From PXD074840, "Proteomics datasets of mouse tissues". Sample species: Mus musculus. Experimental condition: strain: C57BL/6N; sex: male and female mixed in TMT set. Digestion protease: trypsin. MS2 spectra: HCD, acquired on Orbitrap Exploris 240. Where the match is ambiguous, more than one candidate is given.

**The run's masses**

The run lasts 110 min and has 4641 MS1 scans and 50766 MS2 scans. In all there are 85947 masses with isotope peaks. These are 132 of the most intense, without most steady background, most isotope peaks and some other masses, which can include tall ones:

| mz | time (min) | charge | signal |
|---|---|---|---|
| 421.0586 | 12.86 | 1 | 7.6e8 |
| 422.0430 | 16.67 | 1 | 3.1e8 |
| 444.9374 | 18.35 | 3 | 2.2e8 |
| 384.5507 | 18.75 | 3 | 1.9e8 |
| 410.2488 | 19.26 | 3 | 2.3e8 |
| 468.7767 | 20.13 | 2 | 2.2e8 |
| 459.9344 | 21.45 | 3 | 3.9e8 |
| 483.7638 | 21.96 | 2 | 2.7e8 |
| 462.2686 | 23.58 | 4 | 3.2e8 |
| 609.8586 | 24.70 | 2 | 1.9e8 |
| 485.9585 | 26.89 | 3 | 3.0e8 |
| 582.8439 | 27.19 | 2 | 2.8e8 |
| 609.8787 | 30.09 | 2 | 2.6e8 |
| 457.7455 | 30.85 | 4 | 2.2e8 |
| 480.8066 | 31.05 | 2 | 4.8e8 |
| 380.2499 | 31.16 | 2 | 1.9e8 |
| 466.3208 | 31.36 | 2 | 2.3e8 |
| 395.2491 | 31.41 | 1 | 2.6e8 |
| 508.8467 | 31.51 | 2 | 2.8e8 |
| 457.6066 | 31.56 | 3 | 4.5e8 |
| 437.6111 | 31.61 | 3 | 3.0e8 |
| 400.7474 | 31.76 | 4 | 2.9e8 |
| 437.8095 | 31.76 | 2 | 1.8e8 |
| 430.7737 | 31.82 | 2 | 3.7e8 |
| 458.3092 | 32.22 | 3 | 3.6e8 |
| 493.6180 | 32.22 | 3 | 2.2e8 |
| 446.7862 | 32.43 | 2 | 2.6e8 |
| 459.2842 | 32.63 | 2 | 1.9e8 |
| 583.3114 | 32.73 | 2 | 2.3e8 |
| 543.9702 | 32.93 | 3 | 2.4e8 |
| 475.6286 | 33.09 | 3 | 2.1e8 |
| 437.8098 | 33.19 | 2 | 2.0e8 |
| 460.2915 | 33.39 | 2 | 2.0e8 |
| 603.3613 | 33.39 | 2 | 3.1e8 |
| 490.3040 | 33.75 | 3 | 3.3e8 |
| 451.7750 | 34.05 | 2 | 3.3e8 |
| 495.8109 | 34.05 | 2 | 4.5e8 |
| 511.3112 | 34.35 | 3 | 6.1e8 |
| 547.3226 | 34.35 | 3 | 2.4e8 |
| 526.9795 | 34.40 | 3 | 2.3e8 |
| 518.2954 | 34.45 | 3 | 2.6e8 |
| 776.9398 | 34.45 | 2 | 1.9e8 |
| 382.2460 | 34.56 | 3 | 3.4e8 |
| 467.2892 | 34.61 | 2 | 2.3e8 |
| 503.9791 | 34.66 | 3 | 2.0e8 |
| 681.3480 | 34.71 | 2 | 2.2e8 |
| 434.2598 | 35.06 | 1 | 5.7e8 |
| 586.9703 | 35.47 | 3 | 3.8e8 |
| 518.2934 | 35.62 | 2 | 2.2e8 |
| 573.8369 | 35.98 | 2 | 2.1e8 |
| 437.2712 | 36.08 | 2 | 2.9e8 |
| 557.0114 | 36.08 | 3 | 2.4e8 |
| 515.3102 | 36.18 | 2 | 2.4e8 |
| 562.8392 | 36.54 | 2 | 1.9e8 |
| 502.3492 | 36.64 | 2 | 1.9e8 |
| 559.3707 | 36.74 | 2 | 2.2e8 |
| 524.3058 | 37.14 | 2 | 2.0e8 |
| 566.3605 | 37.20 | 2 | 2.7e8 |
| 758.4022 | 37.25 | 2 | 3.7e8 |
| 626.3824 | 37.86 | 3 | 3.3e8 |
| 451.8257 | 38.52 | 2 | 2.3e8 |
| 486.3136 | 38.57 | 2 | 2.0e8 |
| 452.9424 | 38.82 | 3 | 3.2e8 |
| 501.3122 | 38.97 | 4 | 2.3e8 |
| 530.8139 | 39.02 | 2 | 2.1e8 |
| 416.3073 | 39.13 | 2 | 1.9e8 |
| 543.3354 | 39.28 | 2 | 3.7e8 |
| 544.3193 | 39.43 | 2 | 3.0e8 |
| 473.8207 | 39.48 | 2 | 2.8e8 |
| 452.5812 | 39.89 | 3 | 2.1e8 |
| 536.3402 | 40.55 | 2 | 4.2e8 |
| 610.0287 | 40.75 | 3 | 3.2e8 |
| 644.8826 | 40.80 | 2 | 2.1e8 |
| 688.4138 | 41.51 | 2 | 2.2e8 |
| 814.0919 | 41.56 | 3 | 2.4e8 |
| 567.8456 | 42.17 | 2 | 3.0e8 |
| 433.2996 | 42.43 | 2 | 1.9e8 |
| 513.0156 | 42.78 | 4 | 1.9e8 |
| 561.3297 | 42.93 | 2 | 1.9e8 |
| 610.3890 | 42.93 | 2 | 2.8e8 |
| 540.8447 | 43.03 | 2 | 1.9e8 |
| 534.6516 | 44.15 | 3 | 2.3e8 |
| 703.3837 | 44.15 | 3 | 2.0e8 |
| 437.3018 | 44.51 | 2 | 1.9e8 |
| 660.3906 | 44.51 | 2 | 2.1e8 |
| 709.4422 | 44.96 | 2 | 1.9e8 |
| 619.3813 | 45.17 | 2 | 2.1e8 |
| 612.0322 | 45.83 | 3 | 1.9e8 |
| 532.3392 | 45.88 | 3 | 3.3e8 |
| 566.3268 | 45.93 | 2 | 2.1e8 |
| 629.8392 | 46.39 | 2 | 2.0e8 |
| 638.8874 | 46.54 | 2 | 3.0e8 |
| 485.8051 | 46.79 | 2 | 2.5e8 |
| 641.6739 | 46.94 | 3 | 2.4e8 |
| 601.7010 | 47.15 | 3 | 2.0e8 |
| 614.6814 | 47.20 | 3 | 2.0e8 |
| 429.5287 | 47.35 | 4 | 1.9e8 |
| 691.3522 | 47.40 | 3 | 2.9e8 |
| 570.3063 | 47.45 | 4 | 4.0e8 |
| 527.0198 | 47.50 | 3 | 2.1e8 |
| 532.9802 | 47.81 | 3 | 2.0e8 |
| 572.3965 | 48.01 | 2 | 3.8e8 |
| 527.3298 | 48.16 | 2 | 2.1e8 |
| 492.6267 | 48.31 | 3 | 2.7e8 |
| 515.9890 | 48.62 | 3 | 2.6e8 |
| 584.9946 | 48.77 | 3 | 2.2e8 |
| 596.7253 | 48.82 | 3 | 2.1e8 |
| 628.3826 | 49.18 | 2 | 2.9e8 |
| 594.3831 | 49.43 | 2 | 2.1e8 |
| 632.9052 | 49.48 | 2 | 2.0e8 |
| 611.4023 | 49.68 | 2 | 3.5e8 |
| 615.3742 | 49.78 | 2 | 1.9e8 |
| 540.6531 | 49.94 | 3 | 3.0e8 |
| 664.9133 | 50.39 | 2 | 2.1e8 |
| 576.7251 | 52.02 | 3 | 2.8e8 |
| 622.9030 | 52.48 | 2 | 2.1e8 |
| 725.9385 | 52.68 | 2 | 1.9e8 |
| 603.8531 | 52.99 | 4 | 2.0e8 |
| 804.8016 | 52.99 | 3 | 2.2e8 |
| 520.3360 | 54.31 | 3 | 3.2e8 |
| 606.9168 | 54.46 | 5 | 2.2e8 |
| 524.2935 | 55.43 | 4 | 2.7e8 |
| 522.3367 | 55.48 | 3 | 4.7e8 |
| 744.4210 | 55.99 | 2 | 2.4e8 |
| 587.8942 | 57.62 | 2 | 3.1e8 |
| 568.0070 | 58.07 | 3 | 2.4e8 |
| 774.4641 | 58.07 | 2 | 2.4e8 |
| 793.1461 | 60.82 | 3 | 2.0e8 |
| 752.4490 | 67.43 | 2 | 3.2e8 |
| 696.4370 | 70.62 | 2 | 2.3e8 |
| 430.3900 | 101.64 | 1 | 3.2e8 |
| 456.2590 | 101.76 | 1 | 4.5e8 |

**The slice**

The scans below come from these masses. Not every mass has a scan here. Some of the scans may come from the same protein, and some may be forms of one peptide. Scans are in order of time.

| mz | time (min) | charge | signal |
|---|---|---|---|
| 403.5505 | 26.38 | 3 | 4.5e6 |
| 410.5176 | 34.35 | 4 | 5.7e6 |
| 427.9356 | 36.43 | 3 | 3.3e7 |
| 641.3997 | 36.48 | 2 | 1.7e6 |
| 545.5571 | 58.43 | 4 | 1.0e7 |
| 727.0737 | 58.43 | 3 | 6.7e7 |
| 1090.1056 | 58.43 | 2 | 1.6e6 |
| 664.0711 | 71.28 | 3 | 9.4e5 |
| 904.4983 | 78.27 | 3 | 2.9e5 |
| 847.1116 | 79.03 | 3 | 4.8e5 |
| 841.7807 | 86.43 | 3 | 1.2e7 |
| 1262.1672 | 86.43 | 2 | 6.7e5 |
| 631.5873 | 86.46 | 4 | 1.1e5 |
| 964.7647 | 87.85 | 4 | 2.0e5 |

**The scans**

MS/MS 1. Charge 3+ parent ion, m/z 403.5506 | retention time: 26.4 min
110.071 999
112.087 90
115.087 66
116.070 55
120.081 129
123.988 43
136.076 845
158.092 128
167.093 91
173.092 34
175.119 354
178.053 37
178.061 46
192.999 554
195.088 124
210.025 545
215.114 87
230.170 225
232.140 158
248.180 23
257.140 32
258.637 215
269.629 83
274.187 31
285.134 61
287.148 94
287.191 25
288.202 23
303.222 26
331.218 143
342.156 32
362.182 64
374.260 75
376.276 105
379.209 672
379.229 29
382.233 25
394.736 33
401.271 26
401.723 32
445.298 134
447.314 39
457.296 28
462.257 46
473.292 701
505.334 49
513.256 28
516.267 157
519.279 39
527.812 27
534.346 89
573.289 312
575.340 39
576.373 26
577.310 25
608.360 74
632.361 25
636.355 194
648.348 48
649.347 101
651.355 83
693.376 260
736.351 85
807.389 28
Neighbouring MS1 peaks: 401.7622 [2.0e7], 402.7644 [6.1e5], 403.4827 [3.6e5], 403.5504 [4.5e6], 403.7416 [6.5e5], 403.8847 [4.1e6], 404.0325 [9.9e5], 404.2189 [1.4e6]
Explained peaks: 175.119 y_1 +R | 232.140 y_2 +G | 379.209 y_3 +F | 516.267 y_4 +H | 258.637 y_4^2 | 573.289 y_5 +G | 287.148 y_5^2 | 736.351 y_6 +Y | 807.389 y_7 +A | 331.218 b_1 +[TMT6plex]-T | 473.292 b_3 +AA | 636.355 b_4 +Y | 693.376 b_5 +G | 158.092 y_1-NH3 | 215.114 y_2-NH3 | 362.182 y_3-NH3 | 303.222 a_1 | 374.260 a_2 | 445.298 a_3 | 608.360 a_4 | 167.093 GH-CO internal | 195.088 GH internal | 257.140 HF-CO internal | 285.134 HF internal | 342.156 GHF internal | 110.071 H immonium | 112.087 R-NH3 immonium | 120.081 F immonium | 136.076 Y immonium | 230.170 cleaved tag
What it could be:
1. [TMT6plex]-TAAYGHFGR	99%
Source protein: S-adenosylmethionine synthase isoform type-2 (Mat2a, Q3THS6)

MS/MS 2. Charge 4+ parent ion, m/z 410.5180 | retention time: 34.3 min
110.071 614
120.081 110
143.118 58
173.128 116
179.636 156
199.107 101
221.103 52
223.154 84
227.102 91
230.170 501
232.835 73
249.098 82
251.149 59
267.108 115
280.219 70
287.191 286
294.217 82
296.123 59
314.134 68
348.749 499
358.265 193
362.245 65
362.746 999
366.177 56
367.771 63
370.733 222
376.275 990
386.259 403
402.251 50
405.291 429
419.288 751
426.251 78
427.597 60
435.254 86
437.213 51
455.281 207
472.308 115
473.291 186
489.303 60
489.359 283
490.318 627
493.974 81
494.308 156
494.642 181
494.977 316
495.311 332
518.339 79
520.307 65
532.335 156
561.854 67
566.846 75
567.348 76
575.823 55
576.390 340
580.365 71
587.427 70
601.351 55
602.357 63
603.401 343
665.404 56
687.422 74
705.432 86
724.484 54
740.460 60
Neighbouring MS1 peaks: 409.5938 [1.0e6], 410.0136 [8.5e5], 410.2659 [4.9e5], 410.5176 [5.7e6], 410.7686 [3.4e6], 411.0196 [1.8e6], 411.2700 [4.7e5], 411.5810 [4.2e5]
Explained peaks: 376.275 y_1 +K[TMT6plex] | 489.359 y_2 +L | 576.390 y_3 +S | 705.432 y_4 +E | 587.427 b_1 +[TMT6plex]-K[TMT6plex] | 294.217 b_1^2 | 724.484 b_2 +H | 362.746 b_2^2 | 419.288 b_3^2 +L | 532.335 b_5^2 +PE | 358.265 y_1-H2O | 687.422 y_4-H2O | 566.846 b_6-H2O^2 | 296.123 PES-H2O internal | 314.134 PES internal | 110.071 H immonium | 230.170 cleaved tag | 567.348 b_6-H2O^2+i
What it could be:
1. [TMT6plex]-K[TMT6plex]HLPESLK[TMT6plex]	99%
Source protein: Glycine N-acyltransferase-like protein Keg1 (Keg1, Q9DCY0)

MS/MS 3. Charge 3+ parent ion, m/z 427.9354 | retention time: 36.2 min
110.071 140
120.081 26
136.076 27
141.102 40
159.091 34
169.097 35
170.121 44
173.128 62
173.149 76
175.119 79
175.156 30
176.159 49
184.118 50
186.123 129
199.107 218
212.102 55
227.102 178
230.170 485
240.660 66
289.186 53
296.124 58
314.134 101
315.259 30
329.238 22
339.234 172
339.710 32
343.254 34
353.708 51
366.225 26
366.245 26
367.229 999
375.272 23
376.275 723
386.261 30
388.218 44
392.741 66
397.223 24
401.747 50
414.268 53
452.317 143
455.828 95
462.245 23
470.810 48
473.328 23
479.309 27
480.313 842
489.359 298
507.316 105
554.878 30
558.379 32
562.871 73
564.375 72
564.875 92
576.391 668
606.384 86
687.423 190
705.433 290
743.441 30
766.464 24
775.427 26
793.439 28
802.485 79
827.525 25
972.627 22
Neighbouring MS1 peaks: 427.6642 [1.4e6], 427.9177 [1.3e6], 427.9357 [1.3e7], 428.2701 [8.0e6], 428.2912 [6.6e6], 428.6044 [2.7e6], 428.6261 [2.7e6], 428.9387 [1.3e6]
Relative to scan 2, this peptide measures about 357.26 Da lighter. The peaks in common include that scan's y_1, y_2, y_3 and y_4. Shifted by that mass, divided by the ion's charge: that scan's b_2 to 367.229 (b_1 here), b_2^2 to 184.118 (b_1^2 here), b_3^2 to 240.660 (b_2^2 here), b_5^2 to 353.708 (b_4^2 here).
Explained peaks: 376.275 y_1 +K[TMT6plex] | 489.359 y_2 +L | 576.391 y_3 +S | 705.433 y_4 +E | 802.485 y_5 +P | 401.747 y_5^2 | 367.229 b_1 +[TMT6plex]-H | 184.118 b_1^2 | 480.313 b_2 +L | 240.660 b_2^2 | 289.186 b_3^2 +P | 353.708 b_4^2 +E | 793.439 b_5 +S | 397.223 b_5^2 | 558.379 y_3-H2O | 687.423 y_4-H2O | 392.741 y_5-H2O^2 | 775.427 b_5-H2O | 388.218 b_5-H2O^2 | 339.234 a_1 | 452.317 a_2 | 199.107 PE-CO internal | 227.102 PE internal | 296.124 PES-H2O internal | 314.134 PES internal | 110.071 H immonium | 230.170 cleaved tag
What it could be:
1. [TMT6plex]-HLPESLK[TMT6plex]	99%
Source protein: Glycine N-acyltransferase-like protein Keg1 (Keg1, Q9DCY0)

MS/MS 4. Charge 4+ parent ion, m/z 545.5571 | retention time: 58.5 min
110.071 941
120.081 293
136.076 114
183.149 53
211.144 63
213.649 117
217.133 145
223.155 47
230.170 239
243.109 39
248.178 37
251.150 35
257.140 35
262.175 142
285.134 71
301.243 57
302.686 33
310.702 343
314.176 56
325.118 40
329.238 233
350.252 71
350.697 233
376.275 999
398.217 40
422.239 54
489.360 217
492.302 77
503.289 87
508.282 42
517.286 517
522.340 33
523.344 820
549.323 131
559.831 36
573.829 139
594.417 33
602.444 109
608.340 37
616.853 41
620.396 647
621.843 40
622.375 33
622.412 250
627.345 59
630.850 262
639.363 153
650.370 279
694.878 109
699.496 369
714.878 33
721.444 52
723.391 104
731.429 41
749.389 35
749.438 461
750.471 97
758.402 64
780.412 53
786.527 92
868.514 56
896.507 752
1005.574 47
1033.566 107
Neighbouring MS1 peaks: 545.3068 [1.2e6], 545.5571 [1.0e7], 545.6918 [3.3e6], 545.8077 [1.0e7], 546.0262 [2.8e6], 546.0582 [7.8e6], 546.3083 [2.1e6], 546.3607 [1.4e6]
Explained peaks: 376.275 y_1 +K[TMT6plex] | 523.344 y_2 +F | 262.175 y_2^2 | 620.396 y_3 +P | 310.702 y_3^2 | 329.238 b_1 +[TMT6plex]-V | 492.302 b_2 +Y | 549.323 b_3 +G | 650.370 b_4 +T | 749.438 b_5 +V | 896.507 b_6 +F | 1033.566 b_7 +H | 517.286 b_7^2 | 573.829 b_8^2 +I | 630.850 b_9^2 +N | 694.878 b_10^2 +Q | 723.391 b_11^2 +G | 780.412 b_12^2 +N | 731.429 b_5-H2O | 508.282 b_7-H2O^2 | 621.843 b_9-H2O^2 | 714.878 b_11-NH3^2 | 301.243 a_1 | 622.375 a_4 | 721.444 a_5 | 868.514 a_6 | 1005.574 a_7 | 223.155 HI-CO internal | 243.109 NQ internal | 251.150 HI internal | 257.140 FH-CO internal | 285.134 FH internal | 398.217 FHI internal | 110.071 H immonium | 120.081 F immonium | 136.076 Y immonium | 230.170 cleaved tag
What it could be:
1. [TMT6plex]-VYGTVFHINQGNPFK[TMT6plex]	99%
Source protein: Glycine N-acyltransferase-like protein Keg1 (Keg1, Q9DCY0)
Further peaks fit a co-eluting peptide: [TMT6plex]-VPPVQVSPLIK[TMT6plex], 3+, precursor 545.69. Ions: 489.360 y_2 | 602.444 y_3 | 622.412 b_4 | 699.496 y_4 | 750.471 b_5 | 786.527 y_5

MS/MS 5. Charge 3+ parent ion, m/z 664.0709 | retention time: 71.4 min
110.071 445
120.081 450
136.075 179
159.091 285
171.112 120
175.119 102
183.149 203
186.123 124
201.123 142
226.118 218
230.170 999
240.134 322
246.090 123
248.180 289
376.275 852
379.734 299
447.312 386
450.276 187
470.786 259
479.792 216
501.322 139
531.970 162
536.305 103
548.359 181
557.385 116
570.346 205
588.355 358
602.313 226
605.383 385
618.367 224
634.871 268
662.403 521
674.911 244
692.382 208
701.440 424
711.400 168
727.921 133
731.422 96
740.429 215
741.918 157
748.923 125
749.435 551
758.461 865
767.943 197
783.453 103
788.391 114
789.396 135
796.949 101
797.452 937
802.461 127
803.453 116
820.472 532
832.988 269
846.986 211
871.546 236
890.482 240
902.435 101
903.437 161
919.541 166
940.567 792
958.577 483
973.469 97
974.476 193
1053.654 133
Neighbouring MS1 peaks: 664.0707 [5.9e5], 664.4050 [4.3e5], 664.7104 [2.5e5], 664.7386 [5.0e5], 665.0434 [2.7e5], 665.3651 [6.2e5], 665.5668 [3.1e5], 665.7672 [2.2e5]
Explained peaks: 376.275 y_1 +K[TMT6plex] | 447.312 y_2 +A | 548.359 y_3 +T | 605.383 y_4 +G | 662.403 y_5 +G | 749.435 y_6 +S | 820.472 y_7 +A | 919.541 y_8 +V | 501.322 b_3 +[TMT6plex]-SLA | 588.355 b_4 +S | 701.440 b_5 +L | 758.461 b_6 +G | 871.546 b_7 +L | 958.577 b_8 +S | 731.422 y_6-H2O | 802.461 y_7-H2O | 803.453 y_7-NH3 | 570.346 b_4-H2O | 940.567 b_8-H2O | 1053.654 b_9-H2O | 171.112 LG internal | 201.123 SL internal | 230.170 cleaved tag
What it could be:
1. [TMT6plex]-SLASLGLSLVASGGTAK[TMT6plex]	99%
Source protein: Bifunctional purine biosynthesis protein ATIC (Atic, Q9CWJ9)

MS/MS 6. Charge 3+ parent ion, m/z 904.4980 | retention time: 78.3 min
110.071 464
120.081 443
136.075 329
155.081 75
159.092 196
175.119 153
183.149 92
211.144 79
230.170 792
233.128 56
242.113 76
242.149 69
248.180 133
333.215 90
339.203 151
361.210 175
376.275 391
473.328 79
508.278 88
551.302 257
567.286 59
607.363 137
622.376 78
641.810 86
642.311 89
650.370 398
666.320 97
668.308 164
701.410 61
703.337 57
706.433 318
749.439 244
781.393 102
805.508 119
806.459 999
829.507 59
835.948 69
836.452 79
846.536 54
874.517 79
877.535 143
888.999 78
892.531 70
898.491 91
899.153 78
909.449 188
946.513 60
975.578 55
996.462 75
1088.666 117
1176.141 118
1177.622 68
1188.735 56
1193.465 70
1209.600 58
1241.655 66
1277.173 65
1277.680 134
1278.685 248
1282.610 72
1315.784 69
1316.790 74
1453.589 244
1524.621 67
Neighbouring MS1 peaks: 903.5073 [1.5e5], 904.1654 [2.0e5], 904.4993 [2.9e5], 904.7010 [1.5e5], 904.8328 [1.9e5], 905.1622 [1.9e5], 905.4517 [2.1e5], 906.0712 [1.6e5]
Explained peaks: 376.275 y_1 +K[TMT6plex] | 846.536 y_5 | 975.578 y_6 +E | 1088.666 y_7 +L | 1315.784 y_9 +QV | 361.210 b_1 +[TMT6plex]-M | 508.278 b_2 +F | 668.308 b_3 +C[Carbamidomethyl] | 781.393 b_4 +L | 909.449 b_5 +Q | 1282.610 b_9 | 829.507 y_5-NH3 | 706.433 y_10-NH3^2 | 333.215 a_1 | 898.491 p-NH3^3 | 120.081 F immonium | 230.170 cleaved tag | 1316.790 y_9+i
What it could be:
1. [TMT6plex]-MFC[Carbamidomethyl]LQSSQALQVLENSLRK[TMT6plex] as its M+1 isotope	99%
Source protein: Glycine N-acyltransferase-like protein Keg1 (Keg1, Q9DCY0)

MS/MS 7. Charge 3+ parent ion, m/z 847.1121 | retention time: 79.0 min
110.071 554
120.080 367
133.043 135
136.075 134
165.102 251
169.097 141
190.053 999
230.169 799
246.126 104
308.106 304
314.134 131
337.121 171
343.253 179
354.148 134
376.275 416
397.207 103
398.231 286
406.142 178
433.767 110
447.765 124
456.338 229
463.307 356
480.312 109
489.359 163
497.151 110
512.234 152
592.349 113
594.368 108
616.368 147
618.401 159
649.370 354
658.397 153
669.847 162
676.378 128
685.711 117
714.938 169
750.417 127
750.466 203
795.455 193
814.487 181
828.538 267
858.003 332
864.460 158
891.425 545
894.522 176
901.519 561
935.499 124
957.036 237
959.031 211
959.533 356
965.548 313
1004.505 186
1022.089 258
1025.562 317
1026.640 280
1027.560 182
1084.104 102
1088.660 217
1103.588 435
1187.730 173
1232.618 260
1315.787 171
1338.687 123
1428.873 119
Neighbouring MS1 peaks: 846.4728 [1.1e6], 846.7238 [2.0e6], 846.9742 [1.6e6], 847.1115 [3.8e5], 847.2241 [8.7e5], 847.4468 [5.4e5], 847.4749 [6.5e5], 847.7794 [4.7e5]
Explained peaks: 376.275 y_1 +K[TMT6plex] | 1088.660 y_7 | 1187.730 y_8 +V | 594.368 y_8^2 | 1315.787 y_9 +Q | 658.397 y_9^2 | 1428.873 y_10 +L | 714.938 y_10^2 | 814.487 y_12^2 +QA | 858.003 y_13^2 +S | 901.519 y_14^2 +S | 965.548 y_15^2 +Q | 1022.089 y_16^2 +L | 190.053 b_1 +[Acetyl]-M[Oxidation] | 337.121 b_2 +F | 497.151 b_3 +C[Carbamidomethyl] | 957.036 y_15-NH3^2 | 120.080 F immonium | 133.043 C(cam) immonium | 230.169 cleaved tag
What it could be:
1. [Acetyl]-M[Oxidation]FC[Carbamidomethyl]LQSSQALQVLENSLRK[TMT6plex]	98%
Source protein: Glycine N-acyltransferase-like protein Keg1 (Keg1, Q9DCY0)
Further peaks fit a co-eluting peptide: [TMT6plex]-LIC[Carbamidomethyl]C[Carbamidomethyl]DILDVLDK[TMT6plex]HLIPAANTGESK[TMT6plex], 4+, precursor 846.47. Ions: 456.338 b_2 | 463.307 y_2 | 592.349 y_3 | 616.368 b_3 | 649.370 y_4 | 750.417 y_5 | 864.460 y_6 | 891.425 b_5 | 935.499 y_7 | 1004.505 b_6 | 1103.588 y_9 | 1232.618 b_8

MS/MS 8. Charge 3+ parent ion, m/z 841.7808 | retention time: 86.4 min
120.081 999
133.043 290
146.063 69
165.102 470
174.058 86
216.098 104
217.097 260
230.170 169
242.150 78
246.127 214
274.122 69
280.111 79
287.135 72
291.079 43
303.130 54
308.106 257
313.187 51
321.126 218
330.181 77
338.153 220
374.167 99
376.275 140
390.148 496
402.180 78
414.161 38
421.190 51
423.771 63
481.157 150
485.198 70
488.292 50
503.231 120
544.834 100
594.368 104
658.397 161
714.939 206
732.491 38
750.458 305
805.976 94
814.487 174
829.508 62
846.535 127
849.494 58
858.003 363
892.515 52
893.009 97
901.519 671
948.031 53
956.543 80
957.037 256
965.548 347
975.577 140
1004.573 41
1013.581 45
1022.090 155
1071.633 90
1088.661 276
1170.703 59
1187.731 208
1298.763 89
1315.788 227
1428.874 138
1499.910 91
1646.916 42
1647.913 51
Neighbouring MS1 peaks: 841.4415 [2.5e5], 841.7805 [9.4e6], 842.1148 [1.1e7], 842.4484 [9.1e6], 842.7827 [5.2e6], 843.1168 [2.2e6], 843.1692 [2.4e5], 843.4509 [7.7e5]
Against scan 7, this peptide measures about 15.99 Da lighter. The peaks in common include scan 7's y_9^2, y_10, y_10^2, y_12^2, y_13^2, y_14^2, y_15^2 and y_16^2. Moved by the same mass: scan 7's b_1 to 174.058, b_2 to 321.126, b_3 to 481.157.
Explained peaks: 376.275 y_1 +K[TMT6plex] | 732.491 y_4 +SLR | 846.535 y_5 +N | 423.771 y_5^2 | 975.577 y_6 +E | 488.292 y_6^2 | 1088.661 y_7 +L | 544.834 y_7^2 | 1187.731 y_8 +V | 594.368 y_8^2 | 1315.788 y_9 +Q | 658.397 y_9^2 | 1428.874 y_10 +L | 714.939 y_10^2 | 1499.910 y_11 +A | 750.458 y_11^2 | 814.487 y_12^2 +Q | 858.003 y_13^2 +S | 901.519 y_14^2 +S | 965.548 y_15^2 +Q | 1022.090 y_16^2 +L | 174.058 b_1 +[Acetyl]-M | 321.126 b_2 +F | 481.157 b_3 +C[Carbamidomethyl] | 829.508 y_5-NH3 | 1071.633 y_7-NH3 | 1170.703 y_8-NH3 | 1298.763 y_9-NH3 | 805.976 y_12-NH3^2 | 849.494 y_13-NH3^2 | 892.515 y_14-H2O^2 | 893.009 y_14-NH3^2 | 956.543 y_15-H2O^2 | 957.037 y_15-NH3^2 | 1013.581 y_16-NH3^2 | 146.063 a_1 | 216.098 QS internal | 242.150 LQ internal | 246.127 C[Carbamidomethyl]L-CO internal | 274.122 C[Carbamidomethyl]L internal | 280.111 FC[Carbamidomethyl]-CO internal | 287.135 SQA internal | 303.130 QSS internal | 308.106 FC[Carbamidomethyl] internal | 313.187 QAL internal | 374.167 SSQA internal | 402.180 C[Carbamidomethyl]LQ internal | 421.190 FC[Carbamidomethyl]L internal | 120.081 F immonium | 133.043 C(cam) immonium | 230.170 cleaved tag
What it could be:
1. [Acetyl]-MFC[Carbamidomethyl]LQSSQALQVLENSLRK[TMT6plex]	99%
Source protein: Glycine N-acyltransferase-like protein Keg1 (Keg1, Q9DCY0)

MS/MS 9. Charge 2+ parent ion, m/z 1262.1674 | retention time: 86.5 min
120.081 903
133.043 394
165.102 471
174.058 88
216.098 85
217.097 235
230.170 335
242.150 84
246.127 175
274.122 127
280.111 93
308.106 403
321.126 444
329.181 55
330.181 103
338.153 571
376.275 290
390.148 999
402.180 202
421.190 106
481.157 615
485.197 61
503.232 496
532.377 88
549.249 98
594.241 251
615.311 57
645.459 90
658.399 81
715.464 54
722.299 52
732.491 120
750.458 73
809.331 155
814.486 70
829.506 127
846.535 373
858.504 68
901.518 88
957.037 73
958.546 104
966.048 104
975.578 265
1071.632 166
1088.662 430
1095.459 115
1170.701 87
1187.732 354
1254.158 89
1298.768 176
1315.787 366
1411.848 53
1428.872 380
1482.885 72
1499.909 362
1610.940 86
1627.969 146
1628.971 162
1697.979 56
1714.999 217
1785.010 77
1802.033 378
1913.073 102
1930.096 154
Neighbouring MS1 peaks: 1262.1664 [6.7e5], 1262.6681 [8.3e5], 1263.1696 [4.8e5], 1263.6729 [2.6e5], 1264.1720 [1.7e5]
Same neutral mass as scan 8, at another charge and at about the same time. Shared peaks include scan 8's y_8, y_9, y_9^2, y_10, y_11, y_11^2, y_12^2 and y_14^2.
Explained peaks: 376.275 y_1 +K[TMT6plex] | 532.377 y_2 +R | 645.459 y_3 +L | 732.491 y_4 +S | 846.535 y_5 +N | 975.578 y_6 +E | 1088.662 y_7 +L | 1187.732 y_8 +V | 1315.787 y_9 +Q | 658.399 y_9^2 | 1428.872 y_10 +L | 1499.909 y_11 +A | 750.458 y_11^2 | 1627.969 y_12 +Q | 814.486 y_12^2 | 1714.999 y_13 +S | 1802.033 y_14 +S | 901.518 y_14^2 | 1930.096 y_15 +Q | 174.058 b_1 +[Acetyl]-M | 321.126 b_2 +F | 481.157 b_3 +C[Carbamidomethyl] | 594.241 b_4 +L | 722.299 b_5 +Q | 809.331 b_6 +S | 1095.459 b_9 +SQA | 715.464 y_4-NH3 | 829.506 y_5-NH3 | 958.546 y_6-NH3 | 1071.632 y_7-NH3 | 1170.701 y_8-NH3 | 1298.768 y_9-NH3 | 1411.848 y_10-NH3 | 1482.885 y_11-NH3 | 1610.940 y_12-NH3 | 1697.979 y_13-NH3 | 1785.010 y_14-NH3 | 1913.073 y_15-NH3 | 957.037 y_15-NH3^2 | 216.098 QS internal | 242.150 LQ internal | 246.127 C[Carbamidomethyl]L-CO internal | 274.122 C[Carbamidomethyl]L internal | 280.111 FC[Carbamidomethyl]-CO internal | 308.106 FC[Carbamidomethyl] internal | 329.181 LQS internal | 402.180 C[Carbamidomethyl]LQ internal | 421.190 FC[Carbamidomethyl]L internal | 549.249 FC[Carbamidomethyl]LQ internal | 120.081 F immonium | 133.043 C(cam) immonium | 230.170 cleaved tag | 1628.971 y_12+i
What it could be:
1. [Acetyl]-MFC[Carbamidomethyl]LQSSQALQVLENSLRK[TMT6plex]	99%
Source protein: Glycine N-acyltransferase-like protein Keg1 (Keg1, Q9DCY0)

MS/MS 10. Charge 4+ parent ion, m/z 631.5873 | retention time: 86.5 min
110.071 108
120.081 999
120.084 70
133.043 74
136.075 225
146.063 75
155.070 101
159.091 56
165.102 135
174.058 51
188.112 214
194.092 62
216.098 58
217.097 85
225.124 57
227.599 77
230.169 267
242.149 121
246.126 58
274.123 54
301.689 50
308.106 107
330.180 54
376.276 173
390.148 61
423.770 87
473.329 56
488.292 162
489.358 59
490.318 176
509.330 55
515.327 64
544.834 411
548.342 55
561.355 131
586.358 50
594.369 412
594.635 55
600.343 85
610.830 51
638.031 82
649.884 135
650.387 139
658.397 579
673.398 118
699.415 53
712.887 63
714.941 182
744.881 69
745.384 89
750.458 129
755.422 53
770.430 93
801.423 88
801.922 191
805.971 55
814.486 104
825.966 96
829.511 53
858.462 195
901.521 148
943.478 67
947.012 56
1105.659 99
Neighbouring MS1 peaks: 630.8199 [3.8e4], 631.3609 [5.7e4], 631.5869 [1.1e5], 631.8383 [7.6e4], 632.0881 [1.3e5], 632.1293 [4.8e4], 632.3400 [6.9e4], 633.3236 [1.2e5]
Same neutral mass as scan 9, in a different charge state and at about the same time. The peaks in common include that scan's b_1, y_1, y_9^2, y_11^2, y_12^2 and y_14^2.
Explained peaks: 376.276 y_1 +K[TMT6plex] | 423.770 y_5^2 | 488.292 y_6^2 +E | 544.834 y_7^2 +L | 594.369 y_8^2 +V | 658.397 y_9^2 +Q | 714.941 y_10^2 +L | 750.458 y_11^2 +A | 814.486 y_12^2 +Q | 901.521 y_14^2 +SS | 174.058 b_1 +[Acetyl]-M | 829.511 y_5-NH3 | 649.884 y_9-NH3^2 | 805.971 y_12-NH3^2 | 146.063 a_1 | 216.098 QS internal | 242.149 LQ internal | 246.126 C[Carbamidomethyl]L-CO internal | 274.123 C[Carbamidomethyl]L internal | 308.106 FC[Carbamidomethyl] internal | 120.081 F immonium | 133.043 C(cam) immonium | 230.169 cleaved tag | 650.387 y_9-NH3^2+i
What it could be:
1. [Acetyl]-MFC[Carbamidomethyl]LQSSQALQVLENSLRK[TMT6plex]	98%
Source protein: Glycine N-acyltransferase-like protein Keg1 (Keg1, Q9DCY0)

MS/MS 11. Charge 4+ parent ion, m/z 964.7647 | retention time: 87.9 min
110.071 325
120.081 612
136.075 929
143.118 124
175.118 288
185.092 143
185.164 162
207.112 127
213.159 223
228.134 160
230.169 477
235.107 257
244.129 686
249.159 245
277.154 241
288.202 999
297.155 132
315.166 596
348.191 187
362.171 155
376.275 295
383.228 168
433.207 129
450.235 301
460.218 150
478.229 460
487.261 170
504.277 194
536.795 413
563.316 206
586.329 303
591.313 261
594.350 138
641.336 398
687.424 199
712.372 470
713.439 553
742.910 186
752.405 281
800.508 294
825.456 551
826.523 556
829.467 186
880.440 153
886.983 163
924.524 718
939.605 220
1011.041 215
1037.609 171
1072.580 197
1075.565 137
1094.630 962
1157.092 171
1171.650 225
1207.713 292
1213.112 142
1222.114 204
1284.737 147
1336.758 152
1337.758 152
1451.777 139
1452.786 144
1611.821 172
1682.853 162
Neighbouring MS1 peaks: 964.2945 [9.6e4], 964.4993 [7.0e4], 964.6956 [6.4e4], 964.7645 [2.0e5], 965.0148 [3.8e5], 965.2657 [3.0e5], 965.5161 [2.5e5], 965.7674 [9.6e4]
Explained peaks: 175.118 y_1 +R | 288.202 y_2 +L | 504.277 y_4 +TD | 641.336 y_5 +H | 712.372 y_6 +A | 825.456 y_7 +L | 924.524 y_8 +V | 1037.609 y_9 +I | 1094.630 y_10 +G | 1207.713 y_11 +L | 1336.758 y_12 +E | 1451.777 y_13 +D | 1611.821 y_14 +C[Carbamidomethyl] | 1682.853 y_15 +A | 244.129 b_3 +SGV | 315.166 b_4 +A | 478.229 b_5 +Y | 591.313 b_6 +I | 297.155 b_4-H2O | 460.218 b_5-H2O | 450.235 a_5 | 563.316 a_6 | 185.092 PS internal | 185.164 IV-CO internal | 207.112 AY-CO internal | 213.159 IV internal | 228.134 GVA internal | 235.107 AY internal | 249.159 YI-CO internal | 277.154 YI internal | 348.191 AYI internal | 110.071 H immonium | 136.075 Y immonium | 230.169 cleaved tag | 1337.758 y_12+i | 1452.786 y_13+i
What it could be:
1. SGVAYIVAPSGSTADK[TMT6plex]VVIEAC[Carbamidomethyl]DELGIVLAHTDLR	99%
Source protein: Bifunctional purine biosynthesis protein ATIC (Atic, Q9CWJ9)

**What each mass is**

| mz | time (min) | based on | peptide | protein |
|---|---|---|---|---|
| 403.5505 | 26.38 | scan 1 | [TMT6plex]-TAAYGHFGR | Mat2a |
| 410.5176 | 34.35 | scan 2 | [TMT6plex]-K[TMT6plex]HLPESLK[TMT6plex] | Keg1 |
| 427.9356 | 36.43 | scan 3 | [TMT6plex]-HLPESLK[TMT6plex] | Keg1 |
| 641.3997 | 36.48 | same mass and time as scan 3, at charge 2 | [TMT6plex]-HLPESLK[TMT6plex] | Keg1 |
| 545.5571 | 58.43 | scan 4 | [TMT6plex]-VYGTVFHINQGNPFK[TMT6plex] | Keg1 |
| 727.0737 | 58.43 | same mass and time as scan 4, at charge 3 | [TMT6plex]-VYGTVFHINQGNPFK[TMT6plex] | Keg1 |
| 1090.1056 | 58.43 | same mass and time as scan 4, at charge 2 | [TMT6plex]-VYGTVFHINQGNPFK[TMT6plex] | Keg1 |
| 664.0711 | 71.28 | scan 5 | [TMT6plex]-SLASLGLSLVASGGTAK[TMT6plex] | Atic |
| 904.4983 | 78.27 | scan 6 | [TMT6plex]-MFC[Carbamidomethyl]LQSSQALQVLENSLRK[TMT6plex] as its M+1 isotope | Keg1 |
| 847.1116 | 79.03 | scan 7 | [Acetyl]-M[Oxidation]FC[Carbamidomethyl]LQSSQALQVLENSLRK[TMT6plex] | Keg1 |
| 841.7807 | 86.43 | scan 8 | [Acetyl]-MFC[Carbamidomethyl]LQSSQALQVLENSLRK[TMT6plex] | Keg1 |
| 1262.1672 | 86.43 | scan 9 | [Acetyl]-MFC[Carbamidomethyl]LQSSQALQVLENSLRK[TMT6plex] | Keg1 |
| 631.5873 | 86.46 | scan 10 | [Acetyl]-MFC[Carbamidomethyl]LQSSQALQVLENSLRK[TMT6plex] | Keg1 |
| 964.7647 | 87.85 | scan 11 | SGVAYIVAPSGSTADK[TMT6plex]VVIEAC[Carbamidomethyl]DELGIVLAHTDLR | Atic |

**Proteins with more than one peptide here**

- Scans 2, 3, 4, 6, 7, 8, 9 and 10: 4 peptides of Glycine N-acyltransferase-like protein Keg1 (Keg1, Q9DCY0). These scans cover residues 1-41 of its 295 residues.
- Scans 5 and 11: 2 peptides of Bifunctional purine biosynthesis protein ATIC (Atic, Q9CWJ9). These scans cover residues 23-39 and 554-588 of its 592 residues.